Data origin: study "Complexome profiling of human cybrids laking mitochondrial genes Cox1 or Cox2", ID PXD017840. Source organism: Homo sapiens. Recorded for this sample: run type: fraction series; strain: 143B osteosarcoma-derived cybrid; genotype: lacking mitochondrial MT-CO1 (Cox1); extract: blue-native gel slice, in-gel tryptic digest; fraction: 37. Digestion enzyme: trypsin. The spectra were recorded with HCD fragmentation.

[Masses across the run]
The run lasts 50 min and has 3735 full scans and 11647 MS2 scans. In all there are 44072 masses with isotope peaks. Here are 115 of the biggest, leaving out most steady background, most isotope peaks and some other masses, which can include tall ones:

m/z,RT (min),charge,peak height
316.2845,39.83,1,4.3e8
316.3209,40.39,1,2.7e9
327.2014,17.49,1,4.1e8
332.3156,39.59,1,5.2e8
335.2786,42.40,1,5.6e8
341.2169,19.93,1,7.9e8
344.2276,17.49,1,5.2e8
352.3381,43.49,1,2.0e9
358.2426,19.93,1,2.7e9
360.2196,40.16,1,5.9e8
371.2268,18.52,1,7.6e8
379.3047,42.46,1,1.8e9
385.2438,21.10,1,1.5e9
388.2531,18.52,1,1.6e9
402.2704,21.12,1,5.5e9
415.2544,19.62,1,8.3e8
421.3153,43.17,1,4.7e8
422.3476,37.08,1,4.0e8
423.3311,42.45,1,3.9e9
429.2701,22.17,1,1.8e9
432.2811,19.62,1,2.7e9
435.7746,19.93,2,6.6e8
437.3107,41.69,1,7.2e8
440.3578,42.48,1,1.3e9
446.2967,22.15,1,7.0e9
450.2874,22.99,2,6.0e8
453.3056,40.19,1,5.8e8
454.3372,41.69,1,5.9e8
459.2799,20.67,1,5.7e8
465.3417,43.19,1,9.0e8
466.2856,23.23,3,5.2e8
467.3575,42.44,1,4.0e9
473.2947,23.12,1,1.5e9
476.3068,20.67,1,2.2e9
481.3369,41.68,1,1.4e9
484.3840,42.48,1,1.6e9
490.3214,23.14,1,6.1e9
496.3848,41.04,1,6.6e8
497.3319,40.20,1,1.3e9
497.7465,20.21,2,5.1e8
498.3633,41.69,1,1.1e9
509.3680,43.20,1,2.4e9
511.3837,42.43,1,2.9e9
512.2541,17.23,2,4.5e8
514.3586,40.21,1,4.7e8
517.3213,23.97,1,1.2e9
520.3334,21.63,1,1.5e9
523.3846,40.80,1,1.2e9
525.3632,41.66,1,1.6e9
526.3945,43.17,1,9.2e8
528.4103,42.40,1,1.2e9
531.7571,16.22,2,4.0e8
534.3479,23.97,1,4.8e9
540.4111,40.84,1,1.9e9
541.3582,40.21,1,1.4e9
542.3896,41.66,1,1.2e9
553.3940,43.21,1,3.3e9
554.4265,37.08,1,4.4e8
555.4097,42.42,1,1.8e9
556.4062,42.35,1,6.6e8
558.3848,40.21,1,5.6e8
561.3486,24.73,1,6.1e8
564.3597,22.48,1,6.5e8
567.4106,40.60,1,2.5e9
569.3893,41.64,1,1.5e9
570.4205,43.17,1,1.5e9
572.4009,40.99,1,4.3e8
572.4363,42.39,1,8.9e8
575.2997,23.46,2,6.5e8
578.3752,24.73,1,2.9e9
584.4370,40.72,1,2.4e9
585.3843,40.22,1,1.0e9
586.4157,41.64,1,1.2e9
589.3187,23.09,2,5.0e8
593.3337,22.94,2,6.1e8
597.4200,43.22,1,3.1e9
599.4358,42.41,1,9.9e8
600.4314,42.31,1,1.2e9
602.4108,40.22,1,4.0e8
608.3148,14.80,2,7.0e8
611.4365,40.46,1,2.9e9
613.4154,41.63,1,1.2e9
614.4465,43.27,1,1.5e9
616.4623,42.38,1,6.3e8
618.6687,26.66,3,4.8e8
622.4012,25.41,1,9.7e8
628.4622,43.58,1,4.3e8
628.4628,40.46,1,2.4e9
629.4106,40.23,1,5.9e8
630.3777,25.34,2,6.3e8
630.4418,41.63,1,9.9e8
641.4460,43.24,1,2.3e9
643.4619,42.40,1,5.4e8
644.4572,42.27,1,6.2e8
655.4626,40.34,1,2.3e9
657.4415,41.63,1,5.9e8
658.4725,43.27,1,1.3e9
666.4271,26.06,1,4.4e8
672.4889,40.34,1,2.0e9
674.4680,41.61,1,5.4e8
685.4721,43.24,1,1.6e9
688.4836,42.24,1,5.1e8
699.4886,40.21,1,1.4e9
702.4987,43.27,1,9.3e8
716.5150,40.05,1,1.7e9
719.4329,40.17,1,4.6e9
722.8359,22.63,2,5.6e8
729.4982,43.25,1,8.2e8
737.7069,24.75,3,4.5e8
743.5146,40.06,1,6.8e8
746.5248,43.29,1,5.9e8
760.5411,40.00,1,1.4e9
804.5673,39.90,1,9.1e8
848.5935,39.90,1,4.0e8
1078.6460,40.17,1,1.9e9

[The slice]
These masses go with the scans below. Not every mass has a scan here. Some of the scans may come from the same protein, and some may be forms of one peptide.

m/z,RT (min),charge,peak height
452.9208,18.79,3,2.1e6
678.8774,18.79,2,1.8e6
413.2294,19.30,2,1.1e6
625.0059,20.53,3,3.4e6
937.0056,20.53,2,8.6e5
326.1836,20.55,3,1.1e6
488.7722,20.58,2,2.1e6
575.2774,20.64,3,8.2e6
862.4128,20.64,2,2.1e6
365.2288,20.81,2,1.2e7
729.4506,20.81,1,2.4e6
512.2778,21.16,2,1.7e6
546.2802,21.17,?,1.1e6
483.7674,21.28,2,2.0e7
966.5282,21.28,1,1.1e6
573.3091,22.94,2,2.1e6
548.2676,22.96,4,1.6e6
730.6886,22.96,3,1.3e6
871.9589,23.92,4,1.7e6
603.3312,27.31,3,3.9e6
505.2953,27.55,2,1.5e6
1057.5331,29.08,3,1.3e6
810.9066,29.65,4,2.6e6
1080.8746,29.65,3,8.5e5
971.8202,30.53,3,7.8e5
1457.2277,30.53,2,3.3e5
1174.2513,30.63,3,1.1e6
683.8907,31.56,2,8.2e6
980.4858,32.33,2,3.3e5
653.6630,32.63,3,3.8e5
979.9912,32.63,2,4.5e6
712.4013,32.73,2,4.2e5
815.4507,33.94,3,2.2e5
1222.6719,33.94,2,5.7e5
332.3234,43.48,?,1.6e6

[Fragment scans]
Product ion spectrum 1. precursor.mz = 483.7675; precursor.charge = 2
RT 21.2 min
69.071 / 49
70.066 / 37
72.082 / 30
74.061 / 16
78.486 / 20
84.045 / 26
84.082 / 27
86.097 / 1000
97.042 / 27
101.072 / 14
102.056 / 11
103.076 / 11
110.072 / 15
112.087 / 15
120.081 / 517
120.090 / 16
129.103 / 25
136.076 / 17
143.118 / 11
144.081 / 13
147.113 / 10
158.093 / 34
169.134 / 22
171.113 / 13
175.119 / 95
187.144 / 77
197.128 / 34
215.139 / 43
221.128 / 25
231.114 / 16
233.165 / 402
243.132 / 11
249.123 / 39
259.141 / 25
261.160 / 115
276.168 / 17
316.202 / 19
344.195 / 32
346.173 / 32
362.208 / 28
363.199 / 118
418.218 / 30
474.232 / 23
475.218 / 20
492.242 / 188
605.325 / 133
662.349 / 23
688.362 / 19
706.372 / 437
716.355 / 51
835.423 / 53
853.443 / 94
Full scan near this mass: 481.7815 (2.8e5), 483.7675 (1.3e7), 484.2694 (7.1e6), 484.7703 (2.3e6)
Peak identities:
y1 +R 175.119
y2 +T 276.168
y3 +S 363.199
y4 +E 492.242
y5 +I 605.325
y6 +T 706.372
y7 +F 853.443
b2 +IF 261.160
b3 +T 362.208
y1-17 158.093
y2-17 259.141
y3-17 346.173
y4-18 474.232
y4-17 475.218
y6-18 688.362
y7-18^2 418.218
b3-18 344.195
a2 233.165
internal-TI-28 187.144
internal-TI-18 197.128
internal-TI 215.139
internal-FT-28 221.128
internal-FT-18 231.114
internal-IE 243.132
internal-FT 249.123
Imm-T 74.061
Imm-E-18 84.045
Imm-L/I 86.097
Imm-E 102.056
Imm-R-17 112.087
Imm-F 120.081
Call: IFTIESTR
Confidence: almost certain, 99%

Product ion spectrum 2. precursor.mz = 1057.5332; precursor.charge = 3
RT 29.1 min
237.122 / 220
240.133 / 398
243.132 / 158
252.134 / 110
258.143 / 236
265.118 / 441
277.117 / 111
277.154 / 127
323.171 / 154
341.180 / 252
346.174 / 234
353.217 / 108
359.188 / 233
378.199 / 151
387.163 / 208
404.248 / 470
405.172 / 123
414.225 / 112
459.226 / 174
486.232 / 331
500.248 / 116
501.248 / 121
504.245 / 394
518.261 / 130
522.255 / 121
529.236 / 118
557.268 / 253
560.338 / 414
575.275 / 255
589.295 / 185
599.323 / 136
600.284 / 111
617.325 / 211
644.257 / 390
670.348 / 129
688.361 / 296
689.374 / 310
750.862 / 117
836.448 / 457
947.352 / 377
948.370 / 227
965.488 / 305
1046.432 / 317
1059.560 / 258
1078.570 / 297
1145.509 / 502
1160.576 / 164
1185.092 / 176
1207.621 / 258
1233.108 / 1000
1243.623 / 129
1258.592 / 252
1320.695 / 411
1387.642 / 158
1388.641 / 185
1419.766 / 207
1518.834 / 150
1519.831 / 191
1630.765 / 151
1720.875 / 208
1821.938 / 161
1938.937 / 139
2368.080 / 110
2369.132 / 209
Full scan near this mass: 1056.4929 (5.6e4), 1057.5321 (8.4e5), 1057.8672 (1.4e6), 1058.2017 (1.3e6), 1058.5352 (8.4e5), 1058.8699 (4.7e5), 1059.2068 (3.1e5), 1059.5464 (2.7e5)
Peak identities:
y3 +KEK 404.248
y5 +GV 560.338
y6 +E 689.374
y7 +F 836.448
y8 +E 965.488
y9 +L 1078.570
y10 +E 1207.621
y11 +L 1320.695
y12 +V 1419.766
y13 +V 1518.834
y15 +SD 1720.875
y16 +T 1821.938
y22^2 1233.108
b3 +GTV 258.143
b4 +T 359.188
b5 +Y 522.255
b3-18 240.133
b4-18 341.180
b5-18 504.245
b6-18 617.325
b7-18 688.361
internal-TY-28 237.122
internal-LE 243.132
internal-PPG 252.134
internal-TY 265.118
internal-EF 277.117
internal-YI 277.154
internal-APPG 323.171
internal-TYI 378.199
internal-PPGNY 529.236
y13+i 1519.831
Call: GTVTYIAPPGNYDTSDVVLELEFEGVKEK
Confidence: almost certain, 99%

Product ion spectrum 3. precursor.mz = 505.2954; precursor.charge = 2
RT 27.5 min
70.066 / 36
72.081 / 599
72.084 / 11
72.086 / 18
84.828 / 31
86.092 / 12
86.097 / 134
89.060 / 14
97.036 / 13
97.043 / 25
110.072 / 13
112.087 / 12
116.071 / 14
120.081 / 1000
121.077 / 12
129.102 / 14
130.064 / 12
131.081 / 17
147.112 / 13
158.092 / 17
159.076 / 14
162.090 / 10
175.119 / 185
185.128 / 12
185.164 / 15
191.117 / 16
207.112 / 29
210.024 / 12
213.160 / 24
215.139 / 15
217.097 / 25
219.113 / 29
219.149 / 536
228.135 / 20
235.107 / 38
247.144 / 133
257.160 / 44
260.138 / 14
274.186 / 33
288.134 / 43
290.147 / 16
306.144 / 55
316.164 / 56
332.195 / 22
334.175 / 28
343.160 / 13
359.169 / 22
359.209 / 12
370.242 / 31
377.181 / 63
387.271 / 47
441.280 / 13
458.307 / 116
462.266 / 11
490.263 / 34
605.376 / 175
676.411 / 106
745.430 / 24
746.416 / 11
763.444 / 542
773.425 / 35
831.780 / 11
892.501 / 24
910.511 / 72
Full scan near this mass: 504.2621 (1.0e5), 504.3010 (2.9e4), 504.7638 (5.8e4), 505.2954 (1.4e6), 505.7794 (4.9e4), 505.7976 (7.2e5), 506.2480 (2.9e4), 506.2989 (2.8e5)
Peak identities:
y1 +R 175.119
y2 +V 274.186
y3 +L 387.271
y4 +A 458.307
y5 +F 605.376
y6 +A 676.411
y7 +S 763.444
y8 +F 910.511
b2 +VF 247.144
b3 +S 334.175
y1-17 158.092
y2-17 257.160
y3-17 370.242
y4-17 441.280
y7-18 745.430
y7-17 746.416
y8-18 892.501
b3-18 316.164
a2 219.149
internal-SA-28 131.081
internal-SA 159.076
internal-AL 185.128
internal-LV-28 185.164
internal-AF-28 191.117
internal-FS-28 207.112
internal-LV 213.160
internal-FS-18 217.097
internal-AF 219.113
internal-FS 235.107
internal-FSA-18 288.134
internal-AFA 290.147
internal-FSA 306.144
internal-FAL 332.195
internal-SAFA 377.181
Imm-V 72.081
Imm-L/I 86.097
Imm-R-17 112.087
Imm-F 120.081
Call: VFSAFALVR
Confidence: almost certain, 99%

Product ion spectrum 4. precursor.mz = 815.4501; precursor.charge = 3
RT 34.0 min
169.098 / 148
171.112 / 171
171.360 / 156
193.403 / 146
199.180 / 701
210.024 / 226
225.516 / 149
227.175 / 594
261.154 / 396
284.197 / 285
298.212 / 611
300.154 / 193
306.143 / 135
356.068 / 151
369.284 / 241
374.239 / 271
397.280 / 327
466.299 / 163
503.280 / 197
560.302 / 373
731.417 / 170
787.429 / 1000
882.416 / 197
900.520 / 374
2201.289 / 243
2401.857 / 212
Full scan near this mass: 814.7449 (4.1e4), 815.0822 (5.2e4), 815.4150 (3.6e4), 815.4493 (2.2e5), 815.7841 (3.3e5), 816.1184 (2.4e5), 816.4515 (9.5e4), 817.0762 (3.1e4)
Peak identities:
y2 +NK 261.154
y3 +L 374.239
y4 +E 503.280
y5 +G 560.302
y8 +GGI 787.429
y9 +L 900.520
b2 +LI 227.175
b3 +A 298.212
b4 +V 397.280
a2 199.180
a4 369.284
internal-AV 171.112
internal-IAV 284.197
internal-IGE 300.154
internal-TGF 306.143
Call: LIAVIGDEDTVTGFLLGGIGELNK
Confidence: highly likely, 90%

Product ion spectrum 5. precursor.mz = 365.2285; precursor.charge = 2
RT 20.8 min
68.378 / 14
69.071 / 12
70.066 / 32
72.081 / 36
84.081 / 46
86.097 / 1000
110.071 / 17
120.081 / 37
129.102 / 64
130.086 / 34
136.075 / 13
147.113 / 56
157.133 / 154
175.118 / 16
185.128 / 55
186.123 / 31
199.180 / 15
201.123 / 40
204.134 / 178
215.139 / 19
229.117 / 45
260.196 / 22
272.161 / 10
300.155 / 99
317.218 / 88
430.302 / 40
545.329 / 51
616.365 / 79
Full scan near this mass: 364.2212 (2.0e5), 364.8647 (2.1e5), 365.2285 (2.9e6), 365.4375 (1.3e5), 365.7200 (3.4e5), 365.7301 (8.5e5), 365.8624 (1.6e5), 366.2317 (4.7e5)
Peak identities:
y1 +K 147.113
y2 +G 204.134
y3 +L 317.218
y4 +L 430.302
y5 +D 545.329
y6 +A 616.365
b2 +LA 185.128
b3 +D 300.155
y1-18 129.102
y1-17 130.086
y2-18 186.123
a2 157.133
a3 272.161
internal-DL-28 201.123
internal-DL 229.117
Imm-K-17 84.081
Imm-L/I 86.097
Call: LADLLGK
Confidence: almost certain, 99%

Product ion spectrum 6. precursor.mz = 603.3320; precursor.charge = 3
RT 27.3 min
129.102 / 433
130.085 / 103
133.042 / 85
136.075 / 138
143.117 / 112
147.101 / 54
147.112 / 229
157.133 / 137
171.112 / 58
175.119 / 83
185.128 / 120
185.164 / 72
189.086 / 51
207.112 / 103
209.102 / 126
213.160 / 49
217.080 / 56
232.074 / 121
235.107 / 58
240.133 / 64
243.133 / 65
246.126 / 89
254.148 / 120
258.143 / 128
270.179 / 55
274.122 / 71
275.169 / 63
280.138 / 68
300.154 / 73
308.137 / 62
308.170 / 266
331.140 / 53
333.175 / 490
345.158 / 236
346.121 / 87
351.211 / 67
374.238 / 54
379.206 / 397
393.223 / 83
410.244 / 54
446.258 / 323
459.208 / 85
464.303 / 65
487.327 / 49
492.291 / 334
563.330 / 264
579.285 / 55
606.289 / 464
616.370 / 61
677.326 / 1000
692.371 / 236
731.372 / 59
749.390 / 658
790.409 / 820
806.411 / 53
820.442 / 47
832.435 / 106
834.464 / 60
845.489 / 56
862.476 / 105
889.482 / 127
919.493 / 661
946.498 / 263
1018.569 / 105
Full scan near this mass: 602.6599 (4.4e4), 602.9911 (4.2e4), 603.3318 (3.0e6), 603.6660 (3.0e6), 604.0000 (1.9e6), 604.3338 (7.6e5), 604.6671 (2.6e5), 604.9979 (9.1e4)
Peak identities:
y1 +K 147.112
y3 +GE 333.175
y4 +I 446.258
y5 +C[+57.0215] 606.289
y6 +A 677.326
y7 +I 790.409
y8 +V 889.482
y9 +G 946.498
b2 +VA 171.112
b3 +H 308.170
b4 +A 379.206
b5 +L 492.291
b6 +A 563.330
b7 +E 692.371
b8 +G 749.390
b9 +L 862.476
b10 +G 919.493
b11 +V 1018.569
y1-18 129.102
y1-17 130.085
y2-18 258.143
a2 143.117
a4 351.211
internal-AL-28 157.133
internal-AL 185.128
internal-VI-28 185.164
internal-AH 209.102
internal-VI 213.160
internal-AC[+57.0215] 232.074
internal-C[+57.0215]I-28 246.126
internal-LGV 270.179
internal-C[+57.0215]I 274.122
internal-AHA 280.138
internal-EGL 300.154
internal-C[+57.0215]IG 331.140
internal-IAC[+57.0215] 345.158
internal-AHAL 393.223
Imm-C(cam) 133.042
Call: VAHALAEGLGVIAC[+57.0215]IGEK
Confidence: almost certain, 99%

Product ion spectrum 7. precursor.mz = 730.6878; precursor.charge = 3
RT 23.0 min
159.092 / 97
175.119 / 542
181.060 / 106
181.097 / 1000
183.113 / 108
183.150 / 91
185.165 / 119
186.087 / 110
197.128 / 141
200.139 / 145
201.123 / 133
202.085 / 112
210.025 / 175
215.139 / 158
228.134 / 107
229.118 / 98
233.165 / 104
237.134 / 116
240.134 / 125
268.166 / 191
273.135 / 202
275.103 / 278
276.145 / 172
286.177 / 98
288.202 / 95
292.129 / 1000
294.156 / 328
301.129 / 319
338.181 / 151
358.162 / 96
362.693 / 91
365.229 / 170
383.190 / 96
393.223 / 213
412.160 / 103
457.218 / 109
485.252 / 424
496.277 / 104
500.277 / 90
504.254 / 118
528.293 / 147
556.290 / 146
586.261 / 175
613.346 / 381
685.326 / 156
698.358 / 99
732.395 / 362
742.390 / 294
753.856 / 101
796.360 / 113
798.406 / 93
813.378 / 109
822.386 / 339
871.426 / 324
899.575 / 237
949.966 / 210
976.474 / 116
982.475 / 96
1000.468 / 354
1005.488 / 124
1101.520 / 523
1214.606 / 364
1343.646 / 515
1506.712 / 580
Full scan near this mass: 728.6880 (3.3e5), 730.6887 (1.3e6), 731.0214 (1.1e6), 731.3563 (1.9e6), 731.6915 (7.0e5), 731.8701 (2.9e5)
Peak identities:
y1 +R 175.119
y2 +Y 338.181
y3 +F 485.252
y4 +K 613.346
y5 +E 742.390
y6 +E 871.426
y7 +E 1000.468
y8 +T 1101.520
y9 +L 1214.606
y10 +E 1343.646
y11 +Y 1506.712
y11^2 753.856
y12^2 +H 822.386
y15^2 +VGV 949.966
b2 +YQ 292.129
y5-18^2 362.693
y12-18^2 813.378
y16-17^2 1005.488
b2-17 275.103
internal-LT-18 197.128
internal-QV-28 200.139
internal-LT 215.139
internal-QV 228.134
internal-VH 237.134
internal-HY-28 273.135
internal-GVH 294.156
internal-HY 301.129
internal-VGVH 393.223
internal-GVHY 457.218
Call: YQVGVHYELTEEEKFYR
Confidence: almost certain, 99%

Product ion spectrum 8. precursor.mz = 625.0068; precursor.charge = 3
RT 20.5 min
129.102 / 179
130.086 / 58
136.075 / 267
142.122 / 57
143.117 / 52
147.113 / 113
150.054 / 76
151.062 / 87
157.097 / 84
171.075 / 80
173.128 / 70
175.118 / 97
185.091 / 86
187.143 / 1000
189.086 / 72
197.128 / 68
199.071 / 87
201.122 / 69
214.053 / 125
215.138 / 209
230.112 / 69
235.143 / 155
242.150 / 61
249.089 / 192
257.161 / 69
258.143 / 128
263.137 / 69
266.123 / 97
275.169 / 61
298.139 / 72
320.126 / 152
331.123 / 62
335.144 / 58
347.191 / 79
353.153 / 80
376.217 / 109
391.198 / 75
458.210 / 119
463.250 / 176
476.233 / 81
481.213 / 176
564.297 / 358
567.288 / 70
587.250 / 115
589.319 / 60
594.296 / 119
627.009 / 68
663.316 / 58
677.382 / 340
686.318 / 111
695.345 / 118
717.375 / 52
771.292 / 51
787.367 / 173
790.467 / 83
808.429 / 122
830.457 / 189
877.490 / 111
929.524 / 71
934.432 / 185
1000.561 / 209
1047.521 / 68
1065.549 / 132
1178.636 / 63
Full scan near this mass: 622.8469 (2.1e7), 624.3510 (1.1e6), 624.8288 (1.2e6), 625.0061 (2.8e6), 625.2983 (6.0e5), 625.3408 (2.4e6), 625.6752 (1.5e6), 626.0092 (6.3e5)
Peak identities:
y1 +K 147.113
y2 +Q 275.169
y3 +T 376.217
y4 +S 463.250
y5 +T 564.297
y6 +I 677.382
y7 +I 790.467
y8 +S 877.490
b2 +TI 215.138
b5 +SQH 567.288
b6 +Q 695.345
b7 +I 808.429
y1-18 129.102
y1-17 130.086
y2-18 257.161
y2-17 258.143
b2-18 197.128
a2 187.143
internal-ST-18 171.075
internal-IS-28 173.128
internal-ST 189.086
internal-IS 201.122
internal-TQ 230.112
internal-QI 242.150
internal-QH 266.123
internal-SQH-18 335.144
internal-SQH 353.153
internal-SQHQ 481.213
Call: TISQHQISTSIITSTQK
Confidence: almost certain, 99%

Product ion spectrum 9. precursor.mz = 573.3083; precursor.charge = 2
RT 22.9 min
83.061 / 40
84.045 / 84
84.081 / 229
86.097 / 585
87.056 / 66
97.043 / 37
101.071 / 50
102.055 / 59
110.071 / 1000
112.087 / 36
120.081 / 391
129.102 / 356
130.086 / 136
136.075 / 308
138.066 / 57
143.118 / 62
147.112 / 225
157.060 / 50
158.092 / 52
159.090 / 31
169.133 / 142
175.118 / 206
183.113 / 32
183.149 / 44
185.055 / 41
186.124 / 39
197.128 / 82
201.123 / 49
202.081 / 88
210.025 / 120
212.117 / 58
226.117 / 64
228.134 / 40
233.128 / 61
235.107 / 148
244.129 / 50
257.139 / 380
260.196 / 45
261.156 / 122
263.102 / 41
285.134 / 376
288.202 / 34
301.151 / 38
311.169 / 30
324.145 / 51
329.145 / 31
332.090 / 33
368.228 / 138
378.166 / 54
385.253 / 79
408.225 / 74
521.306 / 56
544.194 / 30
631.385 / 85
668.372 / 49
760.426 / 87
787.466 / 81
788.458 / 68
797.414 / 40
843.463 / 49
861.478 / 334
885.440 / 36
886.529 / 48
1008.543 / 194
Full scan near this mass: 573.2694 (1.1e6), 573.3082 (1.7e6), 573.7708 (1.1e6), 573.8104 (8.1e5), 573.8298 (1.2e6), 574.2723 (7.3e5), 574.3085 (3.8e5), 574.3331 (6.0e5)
Peak identities:
y1 +R 175.118
y2 +L 288.202
y3 +P 385.253
y5 +FV 631.385
y6 +E 760.426
y7 +T 861.478
y8 +F 1008.543
b2 +HF 285.134
y1-17 158.092
y3-17 368.228
y7-18 843.463
a2 257.139
internal-VP-28 169.133
internal-VP 197.128
internal-FTE 378.166
Imm-E-18 84.045
Imm-L/I 86.097
Imm-E 102.055
Imm-H 110.071
Imm-R-17 112.087
Imm-F 120.081
Call: HFTEFVPLR
Confidence: almost certain, 99%

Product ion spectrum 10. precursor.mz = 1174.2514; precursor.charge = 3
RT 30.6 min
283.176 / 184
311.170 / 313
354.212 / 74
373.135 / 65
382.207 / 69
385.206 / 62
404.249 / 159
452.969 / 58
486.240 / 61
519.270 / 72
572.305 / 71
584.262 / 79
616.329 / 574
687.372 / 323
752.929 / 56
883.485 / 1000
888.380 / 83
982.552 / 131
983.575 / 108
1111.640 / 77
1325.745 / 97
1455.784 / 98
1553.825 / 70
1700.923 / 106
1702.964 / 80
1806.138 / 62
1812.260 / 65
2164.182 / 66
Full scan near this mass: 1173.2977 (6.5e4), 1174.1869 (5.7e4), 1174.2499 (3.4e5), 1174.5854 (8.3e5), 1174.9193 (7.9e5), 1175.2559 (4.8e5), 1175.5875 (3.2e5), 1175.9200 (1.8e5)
Peak identities:
y4 404.249
y5 +D 519.270
y6 +P 616.329
y7 +A 687.372
y9 +PV 883.485
y10 +V 982.552
y13 +TNK 1325.745
y15 +VE 1553.825
y16 +F 1700.923
y8-17^2 385.206
b4-18 311.170
b5-18 382.207
b7-18 584.262
internal-DEQ 373.135
Call: GATVADSLDEQEAAFESVFVETNKVPVAPDSIGK
Confidence: highly likely, 90%

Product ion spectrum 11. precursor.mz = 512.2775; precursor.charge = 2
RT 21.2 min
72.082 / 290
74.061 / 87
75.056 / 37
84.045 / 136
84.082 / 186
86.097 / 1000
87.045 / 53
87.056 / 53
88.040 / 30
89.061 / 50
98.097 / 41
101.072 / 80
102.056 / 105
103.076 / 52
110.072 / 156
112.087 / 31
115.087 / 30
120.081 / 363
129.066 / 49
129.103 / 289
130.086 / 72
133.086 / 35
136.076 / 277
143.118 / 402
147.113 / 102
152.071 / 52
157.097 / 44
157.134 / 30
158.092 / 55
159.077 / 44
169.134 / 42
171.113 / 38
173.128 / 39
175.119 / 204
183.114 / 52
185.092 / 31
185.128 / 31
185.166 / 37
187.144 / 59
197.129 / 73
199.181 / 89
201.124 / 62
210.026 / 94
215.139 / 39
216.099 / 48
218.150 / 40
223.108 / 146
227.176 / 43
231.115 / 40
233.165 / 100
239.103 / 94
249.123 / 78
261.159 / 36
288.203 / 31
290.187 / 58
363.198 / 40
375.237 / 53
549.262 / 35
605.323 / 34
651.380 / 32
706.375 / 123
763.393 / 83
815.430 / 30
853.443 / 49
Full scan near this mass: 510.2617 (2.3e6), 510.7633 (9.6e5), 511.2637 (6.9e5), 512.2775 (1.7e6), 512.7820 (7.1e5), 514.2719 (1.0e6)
Peak identities:
y1 +R 175.119
y3 +ST 363.198
y5 +IE 605.323
y6 +T 706.375
y7 +F 853.443
b1 +[+57.0215]-I 171.113
y1-17 158.092
a1 143.118
a2 290.187
Imm-T 74.061
Imm-E-18 84.045
Imm-L/I 86.097
Imm-E 102.056
Imm-R-17 112.087
Imm-F 120.081
Call: [+57.0215]-IFTIESTR
Confidence: less likely, 25%

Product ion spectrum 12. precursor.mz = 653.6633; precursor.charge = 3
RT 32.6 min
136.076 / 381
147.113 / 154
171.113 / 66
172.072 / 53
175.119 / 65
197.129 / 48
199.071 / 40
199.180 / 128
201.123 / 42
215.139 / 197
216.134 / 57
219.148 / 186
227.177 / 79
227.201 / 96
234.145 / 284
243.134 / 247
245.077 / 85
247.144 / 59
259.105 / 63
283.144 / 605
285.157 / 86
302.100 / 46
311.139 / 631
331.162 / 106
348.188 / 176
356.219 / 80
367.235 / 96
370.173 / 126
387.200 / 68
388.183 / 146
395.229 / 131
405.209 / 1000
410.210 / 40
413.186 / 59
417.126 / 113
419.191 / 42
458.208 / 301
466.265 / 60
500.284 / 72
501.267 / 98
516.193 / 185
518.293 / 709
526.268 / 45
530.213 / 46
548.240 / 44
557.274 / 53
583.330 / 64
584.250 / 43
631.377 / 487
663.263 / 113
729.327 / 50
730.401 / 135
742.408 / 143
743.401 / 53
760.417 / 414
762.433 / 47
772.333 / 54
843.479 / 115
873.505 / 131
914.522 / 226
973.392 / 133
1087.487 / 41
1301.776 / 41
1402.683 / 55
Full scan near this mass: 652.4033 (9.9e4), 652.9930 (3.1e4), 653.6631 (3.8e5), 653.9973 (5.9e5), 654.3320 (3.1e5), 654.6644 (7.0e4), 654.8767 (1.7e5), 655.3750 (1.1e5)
Peak identities:
y1 +K 147.113
y2 +S 234.145
y3 +N 348.188
y4 +G 405.209
y5 +I 518.293
y6 +I 631.377
y7 +E 760.417
y8 +L 873.505
b2 +FY 311.139
b3 +F 458.208
b4 +V 557.274
b6 +GD 729.327
b8 +ED 973.392
y2-18 216.134
y3-17 331.162
y4-18 387.200
y4-17 388.183
y5-18 500.284
y5-17 501.267
y7-18 742.408
a2 283.144
internal-IG 171.113
internal-GN 172.072
internal-LL-28 199.180
internal-LE-28 215.139
internal-FV-28 219.148
internal-LL 227.177
internal-LE 243.134
internal-DE 245.077
internal-FV 247.144
internal-GNS 259.105
internal-IGN 285.157
internal-GDE 302.100
internal-LLE 356.219
internal-YFV 410.210
internal-GDED 417.126
internal-FVGD 419.191
Imm-Y 136.076
Call: FYFVGDEDLLEIIGNSK
Confidence: almost certain, 99%

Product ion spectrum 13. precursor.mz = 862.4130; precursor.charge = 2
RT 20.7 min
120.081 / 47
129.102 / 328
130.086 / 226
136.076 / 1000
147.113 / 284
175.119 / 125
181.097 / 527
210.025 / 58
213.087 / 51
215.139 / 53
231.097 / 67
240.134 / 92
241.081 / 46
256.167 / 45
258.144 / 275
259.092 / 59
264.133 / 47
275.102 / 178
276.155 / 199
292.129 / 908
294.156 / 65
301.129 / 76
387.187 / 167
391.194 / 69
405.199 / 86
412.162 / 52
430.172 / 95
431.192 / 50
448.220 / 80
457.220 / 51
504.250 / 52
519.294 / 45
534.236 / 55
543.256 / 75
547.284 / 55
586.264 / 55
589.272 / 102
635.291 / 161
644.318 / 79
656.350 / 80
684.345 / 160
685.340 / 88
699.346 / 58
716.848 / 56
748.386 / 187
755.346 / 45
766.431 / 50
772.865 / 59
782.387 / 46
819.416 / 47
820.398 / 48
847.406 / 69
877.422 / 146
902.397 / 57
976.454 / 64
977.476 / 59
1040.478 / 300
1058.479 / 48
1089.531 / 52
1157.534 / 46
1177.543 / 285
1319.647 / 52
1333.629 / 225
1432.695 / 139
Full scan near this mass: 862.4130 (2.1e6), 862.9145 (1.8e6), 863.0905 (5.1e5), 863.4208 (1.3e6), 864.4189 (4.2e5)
Against scan 7, this peptide measures about 466.23 Da lighter. Recurring here: scan 7's b2. Moved by the same mass: scan 7's y4 to 147.113 (y1 here), y5 to 276.155 (y2 here), y6 to 405.199 (y3 here), y7 to 534.236 (y4 here), y8 to 635.291 (y5 here).
Peak identities:
y1 +K 147.113
y2 +E 276.155
y3 +E 405.199
y4 +E 534.236
y5 +T 635.291
y6 +L 748.386
y7 +E 877.422
y8 +Y 1040.478
y9 +H 1177.543
y9^2 589.272
y11 +GV 1333.629
y12 +V 1432.695
y12^2 716.848
b2 +YQ 292.129
b3 +V 391.194
b4 +G 448.220
b5 +V 547.284
b6 +H 684.345
b7 +Y 847.406
b8 +E 976.454
b9 +L 1089.531
b11 +TE 1319.647
y1-18 129.102
y1-17 130.086
y2-18 258.144
y3-18 387.187
b2-17 275.102
b4-17 431.192
a2 264.133
a5 519.294
a6 656.350
a7 819.416
internal-TE-18 213.087
internal-LT 215.139
internal-TE 231.097
internal-EE-18 241.081
internal-VGV 256.167
internal-EE 259.092
internal-GVH 294.156
internal-HY 301.129
internal-HYE-18 412.162
internal-HYE 430.172
internal-GVHY 457.220
internal-HYEL 543.256
Imm-Y 136.076
Call: YQVGVHYELTEEEK
Confidence: almost certain, 99%

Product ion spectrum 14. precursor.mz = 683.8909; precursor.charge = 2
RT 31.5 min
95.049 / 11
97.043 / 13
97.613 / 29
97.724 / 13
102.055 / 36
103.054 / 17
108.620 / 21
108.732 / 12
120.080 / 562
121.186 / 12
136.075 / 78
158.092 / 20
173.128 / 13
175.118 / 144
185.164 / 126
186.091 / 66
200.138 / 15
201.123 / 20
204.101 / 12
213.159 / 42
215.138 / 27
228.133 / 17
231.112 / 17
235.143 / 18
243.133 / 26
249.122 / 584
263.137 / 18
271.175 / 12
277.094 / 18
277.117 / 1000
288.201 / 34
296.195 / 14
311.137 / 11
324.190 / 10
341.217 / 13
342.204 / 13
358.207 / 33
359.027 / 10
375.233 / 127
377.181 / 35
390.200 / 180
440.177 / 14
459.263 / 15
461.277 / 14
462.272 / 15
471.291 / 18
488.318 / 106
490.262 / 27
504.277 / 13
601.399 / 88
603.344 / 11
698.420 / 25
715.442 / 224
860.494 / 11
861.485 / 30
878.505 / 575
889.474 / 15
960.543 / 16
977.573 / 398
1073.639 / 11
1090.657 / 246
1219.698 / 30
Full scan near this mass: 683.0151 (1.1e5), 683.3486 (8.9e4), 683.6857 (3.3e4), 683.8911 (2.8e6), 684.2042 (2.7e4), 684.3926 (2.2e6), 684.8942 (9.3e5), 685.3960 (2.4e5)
Peak identities:
y1 +R 175.118
y2 +L 288.201
y3 +S 375.233
y4 +L 488.318
y5 +L 601.399
y6 +N 715.442
y7 +Y 878.505
y8 +V 977.573
y9 +I 1090.657
y10 +E 1219.698
b2 +FE 277.117
b3 +I 390.200
y1-17 158.092
y2-17 271.175
y3-17 358.207
y4-17 471.291
y6-17 698.420
y7-18 860.494
y7-17 861.485
y8-17 960.543
y9-17 1073.639
a2 249.122
internal-LS-28 173.128
internal-IV-28 185.164
internal-NL-28 200.138
internal-LS 201.123
internal-IV 213.159
internal-EI-28 215.138
internal-NL 228.133
internal-VY-28 235.143
internal-EI 243.133
internal-VY 263.137
internal-NLL 341.217
internal-VYN 377.181
internal-IVYN 490.262
internal-YNLL 504.277
Imm-E 102.055
Imm-F 120.080
Imm-Y 136.075
Call: FEIVYNLLSLR
Confidence: almost certain, 99%

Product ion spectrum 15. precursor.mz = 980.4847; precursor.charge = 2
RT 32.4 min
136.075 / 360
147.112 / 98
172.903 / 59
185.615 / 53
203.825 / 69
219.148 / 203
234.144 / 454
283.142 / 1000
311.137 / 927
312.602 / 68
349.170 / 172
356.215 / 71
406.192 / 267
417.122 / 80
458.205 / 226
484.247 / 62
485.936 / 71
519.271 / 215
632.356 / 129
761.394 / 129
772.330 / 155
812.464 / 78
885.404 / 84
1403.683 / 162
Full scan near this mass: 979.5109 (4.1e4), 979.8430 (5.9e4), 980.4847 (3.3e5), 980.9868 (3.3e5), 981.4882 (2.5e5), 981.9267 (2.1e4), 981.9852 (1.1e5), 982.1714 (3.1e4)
Compared with scan 12, this peptide measures about 0.99 Da heavier. The peaks in common include scan 12's b2, b3, y1 and y2. Shifted by that mass: scan 12's y3 to 349.170, y4 to 406.192, y5 to 519.271, y6 to 632.356, y7 to 761.394.
Peak identities:
y1 +K 147.112
y2 +S 234.144
y3 +N[+0.9840] 349.170
y4 +G 406.192
y5 +I 519.271
y6 +I 632.356
y7 +E 761.394
y13 1403.683
b2 +FY 311.137
b3 +F 458.205
a2 283.142
internal-LLE 356.215
internal-GDED 417.122
Imm-Y 136.075
Call: FYFVGDEDLLEIIGN[+0.9840]SK
Confidence: almost certain, 99%

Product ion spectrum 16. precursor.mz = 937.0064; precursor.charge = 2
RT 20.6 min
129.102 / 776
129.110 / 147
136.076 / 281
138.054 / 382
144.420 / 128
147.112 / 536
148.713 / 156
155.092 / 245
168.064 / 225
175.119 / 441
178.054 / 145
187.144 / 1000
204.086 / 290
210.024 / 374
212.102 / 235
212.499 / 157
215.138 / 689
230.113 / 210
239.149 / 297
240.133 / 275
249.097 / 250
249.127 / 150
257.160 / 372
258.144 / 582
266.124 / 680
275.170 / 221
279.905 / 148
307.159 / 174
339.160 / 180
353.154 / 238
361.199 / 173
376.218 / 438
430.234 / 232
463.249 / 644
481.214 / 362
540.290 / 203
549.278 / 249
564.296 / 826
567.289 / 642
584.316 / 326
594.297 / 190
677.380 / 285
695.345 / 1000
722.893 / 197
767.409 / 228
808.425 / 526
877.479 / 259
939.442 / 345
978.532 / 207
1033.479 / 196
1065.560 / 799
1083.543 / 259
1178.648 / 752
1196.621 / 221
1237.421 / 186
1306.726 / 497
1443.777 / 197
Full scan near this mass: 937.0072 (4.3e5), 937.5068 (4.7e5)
Same neutral mass as scan 8, in a different charge state and at about the same time. The peaks in common include that scan's b6, b7, y1, y2, y3, y4, y5 and y6.
Peak identities:
y1 +K 147.112
y2 +Q 275.170
y3 +T 376.218
y4 +S 463.249
y5 +T 564.296
y6 +I 677.380
y9 +TSI 978.532
y11 +IS 1178.648
y12 +Q 1306.726
y13 +H 1443.777
b2 +TI 215.138
b4 +SQ 430.234
b5 +H 567.289
b6 +Q 695.345
b7 +I 808.425
b10 +STS 1083.543
b11 +I 1196.621
y1-18 129.102
y2-18 257.160
y2-17 258.144
y16-18^2 877.479
b5-18 549.278
a2 187.144
internal-TQ-18 212.102
internal-TQ 230.113
internal-QH 266.124
internal-SQH 353.154
internal-SQHQ 481.214
Call: TISQHQISTSIITSTQK
Confidence: almost certain, 99%

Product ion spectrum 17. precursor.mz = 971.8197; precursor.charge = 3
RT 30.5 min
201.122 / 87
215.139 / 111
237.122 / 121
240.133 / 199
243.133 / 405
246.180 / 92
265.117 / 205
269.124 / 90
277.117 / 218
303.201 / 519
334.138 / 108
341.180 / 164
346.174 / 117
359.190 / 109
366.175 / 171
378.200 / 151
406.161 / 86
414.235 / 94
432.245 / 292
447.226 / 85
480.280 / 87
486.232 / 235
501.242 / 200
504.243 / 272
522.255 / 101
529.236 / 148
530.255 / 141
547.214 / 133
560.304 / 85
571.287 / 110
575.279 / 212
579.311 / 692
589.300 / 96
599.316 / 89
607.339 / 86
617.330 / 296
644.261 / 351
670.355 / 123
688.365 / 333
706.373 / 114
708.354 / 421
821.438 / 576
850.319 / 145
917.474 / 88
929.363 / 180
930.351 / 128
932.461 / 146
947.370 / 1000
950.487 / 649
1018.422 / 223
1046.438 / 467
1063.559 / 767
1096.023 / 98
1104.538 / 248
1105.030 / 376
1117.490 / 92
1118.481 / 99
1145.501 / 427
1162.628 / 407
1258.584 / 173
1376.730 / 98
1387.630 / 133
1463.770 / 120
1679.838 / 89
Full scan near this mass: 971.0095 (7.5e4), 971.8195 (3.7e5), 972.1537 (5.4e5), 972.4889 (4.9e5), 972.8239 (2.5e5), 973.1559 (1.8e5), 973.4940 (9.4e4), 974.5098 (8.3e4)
Compared with scan 2, the neutral mass is about 257.14 Da lighter. Recurring here: scan 2's b4 and b5. Shifted by that mass: that scan's y5 to 303.201 (y3 here), y6 to 432.245 (y4 here), y7 to 579.311 (y5 here), y8 to 708.354 (y6 here), y9 to 821.438 (y7 here).
Peak identities:
y2 +VK 246.180
y3 +G 303.201
y4 +E 432.245
y5 +F 579.311
y6 +E 708.354
y7 +L 821.438
y8 +E 950.487
y9 +L 1063.559
y10 +V 1162.628
y12 +DV 1376.730
y13 +S 1463.770
y15 +DT 1679.838
y20^2 1104.538
b4 359.190
b5 +Y 522.255
b7 +IA 706.373
y4-18 414.235
y6-17^2 346.174
y8-18 932.461
y20-17^2 1096.023
b3-18 240.133
b4-18 341.180
b5-18 504.243
b6-18 617.330
b7-18 688.365
internal-TV 201.122
internal-LE-28 215.139
internal-TY-28 237.122
internal-LE 243.133
internal-TY 265.117
internal-PGN 269.124
internal-EF 277.117
internal-FEG 334.138
internal-PPGN 366.175
internal-TYI 378.200
internal-EFE 406.161
internal-PPGNY 529.236
internal-PGNYD 547.214
Call: GTVTYIAPPGNYDTSDVVLELEFEGVK
Confidence: almost certain, 99%

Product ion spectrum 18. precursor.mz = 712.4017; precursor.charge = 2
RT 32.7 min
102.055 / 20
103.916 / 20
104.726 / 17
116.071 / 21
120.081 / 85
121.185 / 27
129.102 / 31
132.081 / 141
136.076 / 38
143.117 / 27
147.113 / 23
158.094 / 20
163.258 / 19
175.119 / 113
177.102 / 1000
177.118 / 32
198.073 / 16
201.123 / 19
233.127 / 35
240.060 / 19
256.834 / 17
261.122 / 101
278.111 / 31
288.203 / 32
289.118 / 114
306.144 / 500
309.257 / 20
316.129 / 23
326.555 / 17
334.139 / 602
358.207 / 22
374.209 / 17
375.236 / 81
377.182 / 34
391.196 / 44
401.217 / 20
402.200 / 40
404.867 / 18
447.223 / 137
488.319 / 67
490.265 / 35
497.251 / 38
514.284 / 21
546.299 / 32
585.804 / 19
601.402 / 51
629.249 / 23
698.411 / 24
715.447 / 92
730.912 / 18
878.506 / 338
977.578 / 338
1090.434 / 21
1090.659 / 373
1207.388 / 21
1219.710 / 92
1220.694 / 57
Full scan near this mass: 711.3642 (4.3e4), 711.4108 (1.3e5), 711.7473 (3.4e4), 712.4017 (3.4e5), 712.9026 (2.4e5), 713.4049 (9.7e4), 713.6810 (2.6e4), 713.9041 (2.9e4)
Relative to scan 14, this peptide measures about 57.02 Da heavier. Recurring here: that scan's y3, y4, y5, y6, y7, y8, y9 and y10. Moved by the same mass: that scan's b2 to 334.139, b3 to 447.223.
Peak identities:
y1 +R 175.119
y2 +L 288.203
y3 +S 375.236
y4 +L 488.319
y5 +L 601.402
y6 +N 715.447
y7 +Y 878.506
y8 +V 977.578
y9 +I 1090.659
y10 +E 1219.710
b2 +[+57.0215]-FE 334.139
b3 +I 447.223
b4 +V 546.299
y1-17 158.094
y3-17 358.207
y6-17 698.411
b2-18 316.129
a1 177.102
a2 306.144
internal-LS 201.123
internal-YN 278.111
internal-VYN 377.182
internal-YNL 391.196
internal-IVYN 490.265
Imm-E 102.055
Imm-F 120.081
Imm-Y 136.076
Call: [+57.0215]-FEIVYNLLSLR
Confidence: more likely than not, 80%
Alternative assignments: FE[+57.0215]IVYNLLSLR (less likely, 5%)
The peaks do not settle the modification site.

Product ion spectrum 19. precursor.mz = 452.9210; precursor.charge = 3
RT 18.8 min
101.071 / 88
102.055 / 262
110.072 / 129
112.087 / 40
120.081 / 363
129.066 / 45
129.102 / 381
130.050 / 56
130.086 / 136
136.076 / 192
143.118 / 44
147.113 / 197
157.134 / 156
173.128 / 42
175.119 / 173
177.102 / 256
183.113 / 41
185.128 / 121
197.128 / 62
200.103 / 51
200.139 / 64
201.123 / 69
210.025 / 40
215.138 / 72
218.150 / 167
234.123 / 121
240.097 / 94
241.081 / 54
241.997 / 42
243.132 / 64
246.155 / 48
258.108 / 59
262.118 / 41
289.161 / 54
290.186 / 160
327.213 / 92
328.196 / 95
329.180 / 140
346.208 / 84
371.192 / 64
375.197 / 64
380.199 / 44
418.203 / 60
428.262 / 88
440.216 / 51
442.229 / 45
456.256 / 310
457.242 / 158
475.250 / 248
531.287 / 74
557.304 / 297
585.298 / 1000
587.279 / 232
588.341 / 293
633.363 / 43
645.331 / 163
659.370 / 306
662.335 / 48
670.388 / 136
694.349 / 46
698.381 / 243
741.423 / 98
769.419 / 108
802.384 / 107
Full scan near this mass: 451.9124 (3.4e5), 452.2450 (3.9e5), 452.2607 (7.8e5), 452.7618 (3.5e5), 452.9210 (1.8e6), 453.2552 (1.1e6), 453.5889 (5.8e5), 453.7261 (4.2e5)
Peak identities:
y1 +K 147.113
y2 +A 218.150
y3 +Q 346.208
y4 +E 475.250
y6 +AL 659.370
b3 +RVA 327.213
b4 +E 456.256
b5 +E 585.298
b6 +L 698.381
b7 +A 769.419
y1-18 129.102
y1-17 130.086
y2-18 200.139
y2-17 201.123
y3-18 328.196
y3-17 329.180
y4-18 457.242
b2-17^2 120.081
a4 428.262
a5 557.304
a6 670.388
a7 741.423
internal-LA-28 157.134
internal-LA 185.128
internal-QA 200.103
internal-EL-28 215.138
internal-EQ-18 240.097
internal-EL 243.132
internal-EQ 258.108
internal-LEQ 371.192
internal-ALEQ 442.229
Imm-Q 101.071
Imm-E 102.055
Imm-R-17 112.087
Call: RVAEELALEQAK
Confidence: almost certain, 99%

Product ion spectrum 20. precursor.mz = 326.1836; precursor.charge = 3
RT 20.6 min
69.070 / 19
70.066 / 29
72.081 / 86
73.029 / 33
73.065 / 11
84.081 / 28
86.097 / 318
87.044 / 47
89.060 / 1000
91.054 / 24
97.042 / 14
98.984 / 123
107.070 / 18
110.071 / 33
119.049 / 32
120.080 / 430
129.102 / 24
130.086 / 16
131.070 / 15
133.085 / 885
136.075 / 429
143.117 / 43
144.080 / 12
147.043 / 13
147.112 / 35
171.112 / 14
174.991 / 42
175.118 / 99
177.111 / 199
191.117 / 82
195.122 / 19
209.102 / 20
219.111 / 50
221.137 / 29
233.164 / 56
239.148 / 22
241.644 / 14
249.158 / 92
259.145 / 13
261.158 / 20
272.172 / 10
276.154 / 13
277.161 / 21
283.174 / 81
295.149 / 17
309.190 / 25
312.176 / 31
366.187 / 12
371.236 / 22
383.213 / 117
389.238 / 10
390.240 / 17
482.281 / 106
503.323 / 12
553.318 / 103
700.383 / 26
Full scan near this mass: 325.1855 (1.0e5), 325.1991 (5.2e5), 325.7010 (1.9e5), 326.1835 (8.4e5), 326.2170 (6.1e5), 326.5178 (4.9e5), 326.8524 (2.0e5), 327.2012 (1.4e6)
Peak identities:
y1 +R 175.118
y2 +H 312.176
y3 +A 383.213
y4 +V 482.281
y4^2 241.644
y5 +A 553.318
y5^2 277.161
y6 +F 700.383
y2-17 295.149
y3-17 366.187
b2-18 259.145
a2 249.158
Imm-V 72.081
Imm-L/I 86.097
Imm-H 110.071
Imm-F 120.080
Imm-Y 136.075
Call: YIFAVAHR
Confidence: almost certain, 99%

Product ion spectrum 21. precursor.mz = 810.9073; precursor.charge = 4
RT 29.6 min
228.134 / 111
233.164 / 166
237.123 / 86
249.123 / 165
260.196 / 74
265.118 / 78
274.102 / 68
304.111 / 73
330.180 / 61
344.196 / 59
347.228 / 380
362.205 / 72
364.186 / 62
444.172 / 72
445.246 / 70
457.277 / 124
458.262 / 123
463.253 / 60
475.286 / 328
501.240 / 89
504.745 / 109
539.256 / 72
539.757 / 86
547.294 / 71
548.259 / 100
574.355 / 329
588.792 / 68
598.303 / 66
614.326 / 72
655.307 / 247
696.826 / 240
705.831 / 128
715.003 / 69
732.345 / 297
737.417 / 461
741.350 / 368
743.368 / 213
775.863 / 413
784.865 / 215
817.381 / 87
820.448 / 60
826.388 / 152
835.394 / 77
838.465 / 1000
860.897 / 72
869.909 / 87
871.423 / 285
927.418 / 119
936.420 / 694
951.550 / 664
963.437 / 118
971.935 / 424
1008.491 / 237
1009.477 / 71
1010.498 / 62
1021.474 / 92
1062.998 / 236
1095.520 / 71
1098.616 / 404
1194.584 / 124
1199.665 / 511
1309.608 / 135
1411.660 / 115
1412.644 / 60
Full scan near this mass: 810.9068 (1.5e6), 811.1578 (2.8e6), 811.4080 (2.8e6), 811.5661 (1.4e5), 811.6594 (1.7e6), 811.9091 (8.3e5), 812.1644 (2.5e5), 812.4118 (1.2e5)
Peak identities:
y2 +LK 260.196
y3 +S 347.228
y4 +Q 475.286
y5 +V 574.355
y6 +Y 737.417
y7 +T 838.465
y8 +I 951.550
y9 +F 1098.616
y10 +T 1199.665
b4 501.240
b5 +L 614.326
b6 +E 743.368
b7 +Q 871.423
b8 +H 1008.491
b8^2 504.745
b9 +S 1095.520
b9^2 548.259
b10 +V 1194.584
b11 +D 1309.608
b11^2 655.307
b12^2 +T 705.831
b13^2 +A 741.350
b14^2 +S 784.865
b15^2 +T 835.394
b17^2 +SD 936.420
b18^2 +A 971.935
b19^2 +V 1021.474
b20^3 +T 715.003
y4-18 457.277
y4-17 458.262
y7-18 820.448
b9-18^2 539.256
b10-18^2 588.792
b12-18^2 696.826
b13-18^2 732.345
b14-18^2 775.863
b15-18^2 826.388
b16-18^2 869.909
b17-18^2 927.418
b20-18^2 1062.998
internal-VQ 228.134
internal-TY-28 237.123
internal-TF 249.123
internal-TY 265.118
internal-SDA 274.102
internal-TSD 304.111
internal-TFI-18 344.196
internal-TFI 362.205
internal-TYV 364.186
internal-TFIT 463.253
b9-18^2+i 539.757
Call: SRQELEQHSVDTASTSDAVTFITYVQSLK
Confidence: almost certain, 99%

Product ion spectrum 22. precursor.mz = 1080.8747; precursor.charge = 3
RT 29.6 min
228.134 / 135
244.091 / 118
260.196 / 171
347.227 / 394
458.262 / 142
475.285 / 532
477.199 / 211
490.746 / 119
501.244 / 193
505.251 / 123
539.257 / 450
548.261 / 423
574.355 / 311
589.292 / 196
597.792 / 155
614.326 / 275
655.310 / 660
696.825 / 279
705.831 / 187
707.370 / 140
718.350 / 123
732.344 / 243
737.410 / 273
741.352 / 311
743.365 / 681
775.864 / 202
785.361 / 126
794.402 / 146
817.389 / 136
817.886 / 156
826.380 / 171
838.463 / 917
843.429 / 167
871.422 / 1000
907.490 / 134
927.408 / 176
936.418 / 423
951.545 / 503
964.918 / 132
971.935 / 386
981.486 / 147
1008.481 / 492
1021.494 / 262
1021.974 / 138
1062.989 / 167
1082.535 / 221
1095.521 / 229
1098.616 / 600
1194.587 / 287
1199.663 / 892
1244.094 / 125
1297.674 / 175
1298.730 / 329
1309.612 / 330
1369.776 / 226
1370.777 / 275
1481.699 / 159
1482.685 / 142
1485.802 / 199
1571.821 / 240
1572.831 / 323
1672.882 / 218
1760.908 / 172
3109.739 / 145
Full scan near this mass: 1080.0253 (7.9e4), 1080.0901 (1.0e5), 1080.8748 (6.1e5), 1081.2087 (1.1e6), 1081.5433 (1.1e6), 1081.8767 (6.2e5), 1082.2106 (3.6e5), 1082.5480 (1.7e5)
Same neutral mass as scan 21, at another charge and at about the same time. Shared peaks include that scan's y3, y4, y5, y6, y7, y8, y9 and y10.
Peak identities:
y2 +LK 260.196
y3 +S 347.227
y4 +Q 475.285
y5 +V 574.355
y6 +Y 737.410
y7 +T 838.463
y8 +I 951.545
y9 +F 1098.616
y10 +T 1199.663
y11 +V 1298.730
y12 +A 1369.776
y14 +SD 1571.821
y15 +T 1672.882
b4 501.244
b5 +L 614.326
b6 +E 743.365
b7 +Q 871.422
b8 +H 1008.481
b9 +S 1095.521
b9^2 548.261
b10 +V 1194.587
b10^2 597.792
b11 +D 1309.612
b11^2 655.310
b12^2 +T 705.831
b13 +A 1481.699
b13^2 741.352
b17^2 936.418
b18^2 +A 971.935
y4-17 458.262
b9-18^2 539.257
b12-18^2 696.825
b13-18^2 732.344
b14-18^2 775.864
b15-18^2 826.380
b17-18^2 927.408
b20-18^2 1062.989
b23-17^2 1244.094
b27-17^2 1482.685
a7 843.429
internal-VQ 228.134
y12+i 1370.777
y14+i 1572.831
Call: SRQELEQHSVDTASTSDAVTFITYVQSLK
Confidence: almost certain, 99%

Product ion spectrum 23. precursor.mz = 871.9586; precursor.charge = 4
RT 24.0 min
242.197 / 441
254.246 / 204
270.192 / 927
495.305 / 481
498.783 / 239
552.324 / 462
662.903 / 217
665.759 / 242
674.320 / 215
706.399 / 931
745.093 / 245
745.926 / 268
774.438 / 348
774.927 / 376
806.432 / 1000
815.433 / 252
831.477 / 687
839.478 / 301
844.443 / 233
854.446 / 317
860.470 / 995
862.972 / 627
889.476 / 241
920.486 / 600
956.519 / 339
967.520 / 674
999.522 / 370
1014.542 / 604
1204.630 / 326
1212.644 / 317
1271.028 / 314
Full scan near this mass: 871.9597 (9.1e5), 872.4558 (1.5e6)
Peak identities:
y8 839.478
y15^2 806.432
y16^2 +L 862.972
y17^2 +D 920.486
y19^2 +SA 999.522
b2 +RI 270.192
b5 +PGA 495.305
b6 +G 552.324
b8 +PG 706.399
b10 +PG 860.470
b12 +PG 1014.542
b14 +PT 1212.644
y15-64^2 774.438
y19-64^2 967.520
a2 242.197
Call: RIPGAGPGPGPGPTFQSADLGPTLM[+15.9949]TRPGQPALTR
Confidence: highly likely, 90%

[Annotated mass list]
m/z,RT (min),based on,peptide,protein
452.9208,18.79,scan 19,RVAEELALEQAK,CHCHD3
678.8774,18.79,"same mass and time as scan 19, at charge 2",RVAEELALEQAK,CHCHD3
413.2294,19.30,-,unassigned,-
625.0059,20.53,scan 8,TISQHQISTSIITSTQK,MT-ND5
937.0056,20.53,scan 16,TISQHQISTSIITSTQK,MT-ND5
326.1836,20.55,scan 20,YIFAVAHR,NDUFA9
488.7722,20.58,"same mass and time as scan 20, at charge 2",YIFAVAHR,NDUFA9
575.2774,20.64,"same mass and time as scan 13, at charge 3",YQVGVHYELTEEEK,DYNC1H1
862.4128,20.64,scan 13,YQVGVHYELTEEEK,DYNC1H1
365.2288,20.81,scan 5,LADLLGK,DYNC1H1
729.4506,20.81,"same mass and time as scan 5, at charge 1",LADLLGK,DYNC1H1
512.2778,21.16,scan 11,[+57.0215]-IFTIESTR (only a guess),"DYNC1H1, if the peptide is right"
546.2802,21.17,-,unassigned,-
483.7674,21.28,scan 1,IFTIESTR,DYNC1H1
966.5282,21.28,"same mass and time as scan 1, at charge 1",IFTIESTR,DYNC1H1
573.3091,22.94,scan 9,HFTEFVPLR,ATP6V1A
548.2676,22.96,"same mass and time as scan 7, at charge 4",YQVGVHYELTEEEKFYR,DYNC1H1
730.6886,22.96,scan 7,YQVGVHYELTEEEKFYR,DYNC1H1
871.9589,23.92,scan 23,RIPGAGPGPGPGPTFQSADLGPTLM[+15.9949]TRPGQPALTR,PEX13
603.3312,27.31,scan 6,VAHALAEGLGVIAC[+57.0215]IGEK,TPI1
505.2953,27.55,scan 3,VFSAFALVR,PEX13
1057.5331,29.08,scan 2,GTVTYIAPPGNYDTSDVVLELEFEGVKEK,ATP6V1A
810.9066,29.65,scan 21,SRQELEQHSVDTASTSDAVTFITYVQSLK,DYNC1H1
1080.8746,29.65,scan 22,SRQELEQHSVDTASTSDAVTFITYVQSLK,DYNC1H1
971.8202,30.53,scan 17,GTVTYIAPPGNYDTSDVVLELEFEGVK,ATP6V1A
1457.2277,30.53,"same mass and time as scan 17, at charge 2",GTVTYIAPPGNYDTSDVVLELEFEGVK,ATP6V1A
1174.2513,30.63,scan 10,GATVADSLDEQEAAFESVFVETNKVPVAPDSIGK,PEX13
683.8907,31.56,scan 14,FEIVYNLLSLR,NDUFS3
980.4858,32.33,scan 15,FYFVGDEDLLEIIGN[+0.9840]SK,DYNC1H1
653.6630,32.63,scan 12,FYFVGDEDLLEIIGNSK,DYNC1H1
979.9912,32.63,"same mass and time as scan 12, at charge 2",FYFVGDEDLLEIIGNSK,DYNC1H1
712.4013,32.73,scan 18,[+57.0215]-FEIVYNLLSLR (site uncertain),NDUFS3
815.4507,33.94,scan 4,LIAVIGDEDTVTGFLLGGIGELNK,ATP6V1F
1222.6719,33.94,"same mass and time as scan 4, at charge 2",LIAVIGDEDTVTGFLLGGIGELNK,ATP6V1F
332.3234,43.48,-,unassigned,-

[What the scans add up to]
- Scans 1, 5, 7, 12, 13, 15, 21 and 22: 6 peptides of Cytoplasmic dynein 1 heavy chain 1 (DYNC1H1, Q14204). These scans cover residues 717-724, 1004-1020, 1149-1177, 1604-1610 and 1629-1645 of its 4646 residues. Scan 11 may belong here too.
- Scans 2, 9 and 17: 3 peptides of V-type proton ATPase catalytic subunit A (ATP6V1A, P38606). These scans cover residues 174-202 and 468-476 of its 617 residues.
- Scans 3, 10 and 23: 3 peptides of Peroxisomal membrane protein PEX13 (PEX13, Q92968). These scans cover residues 16-50, 178-186 and 363-396 of its 403 residues.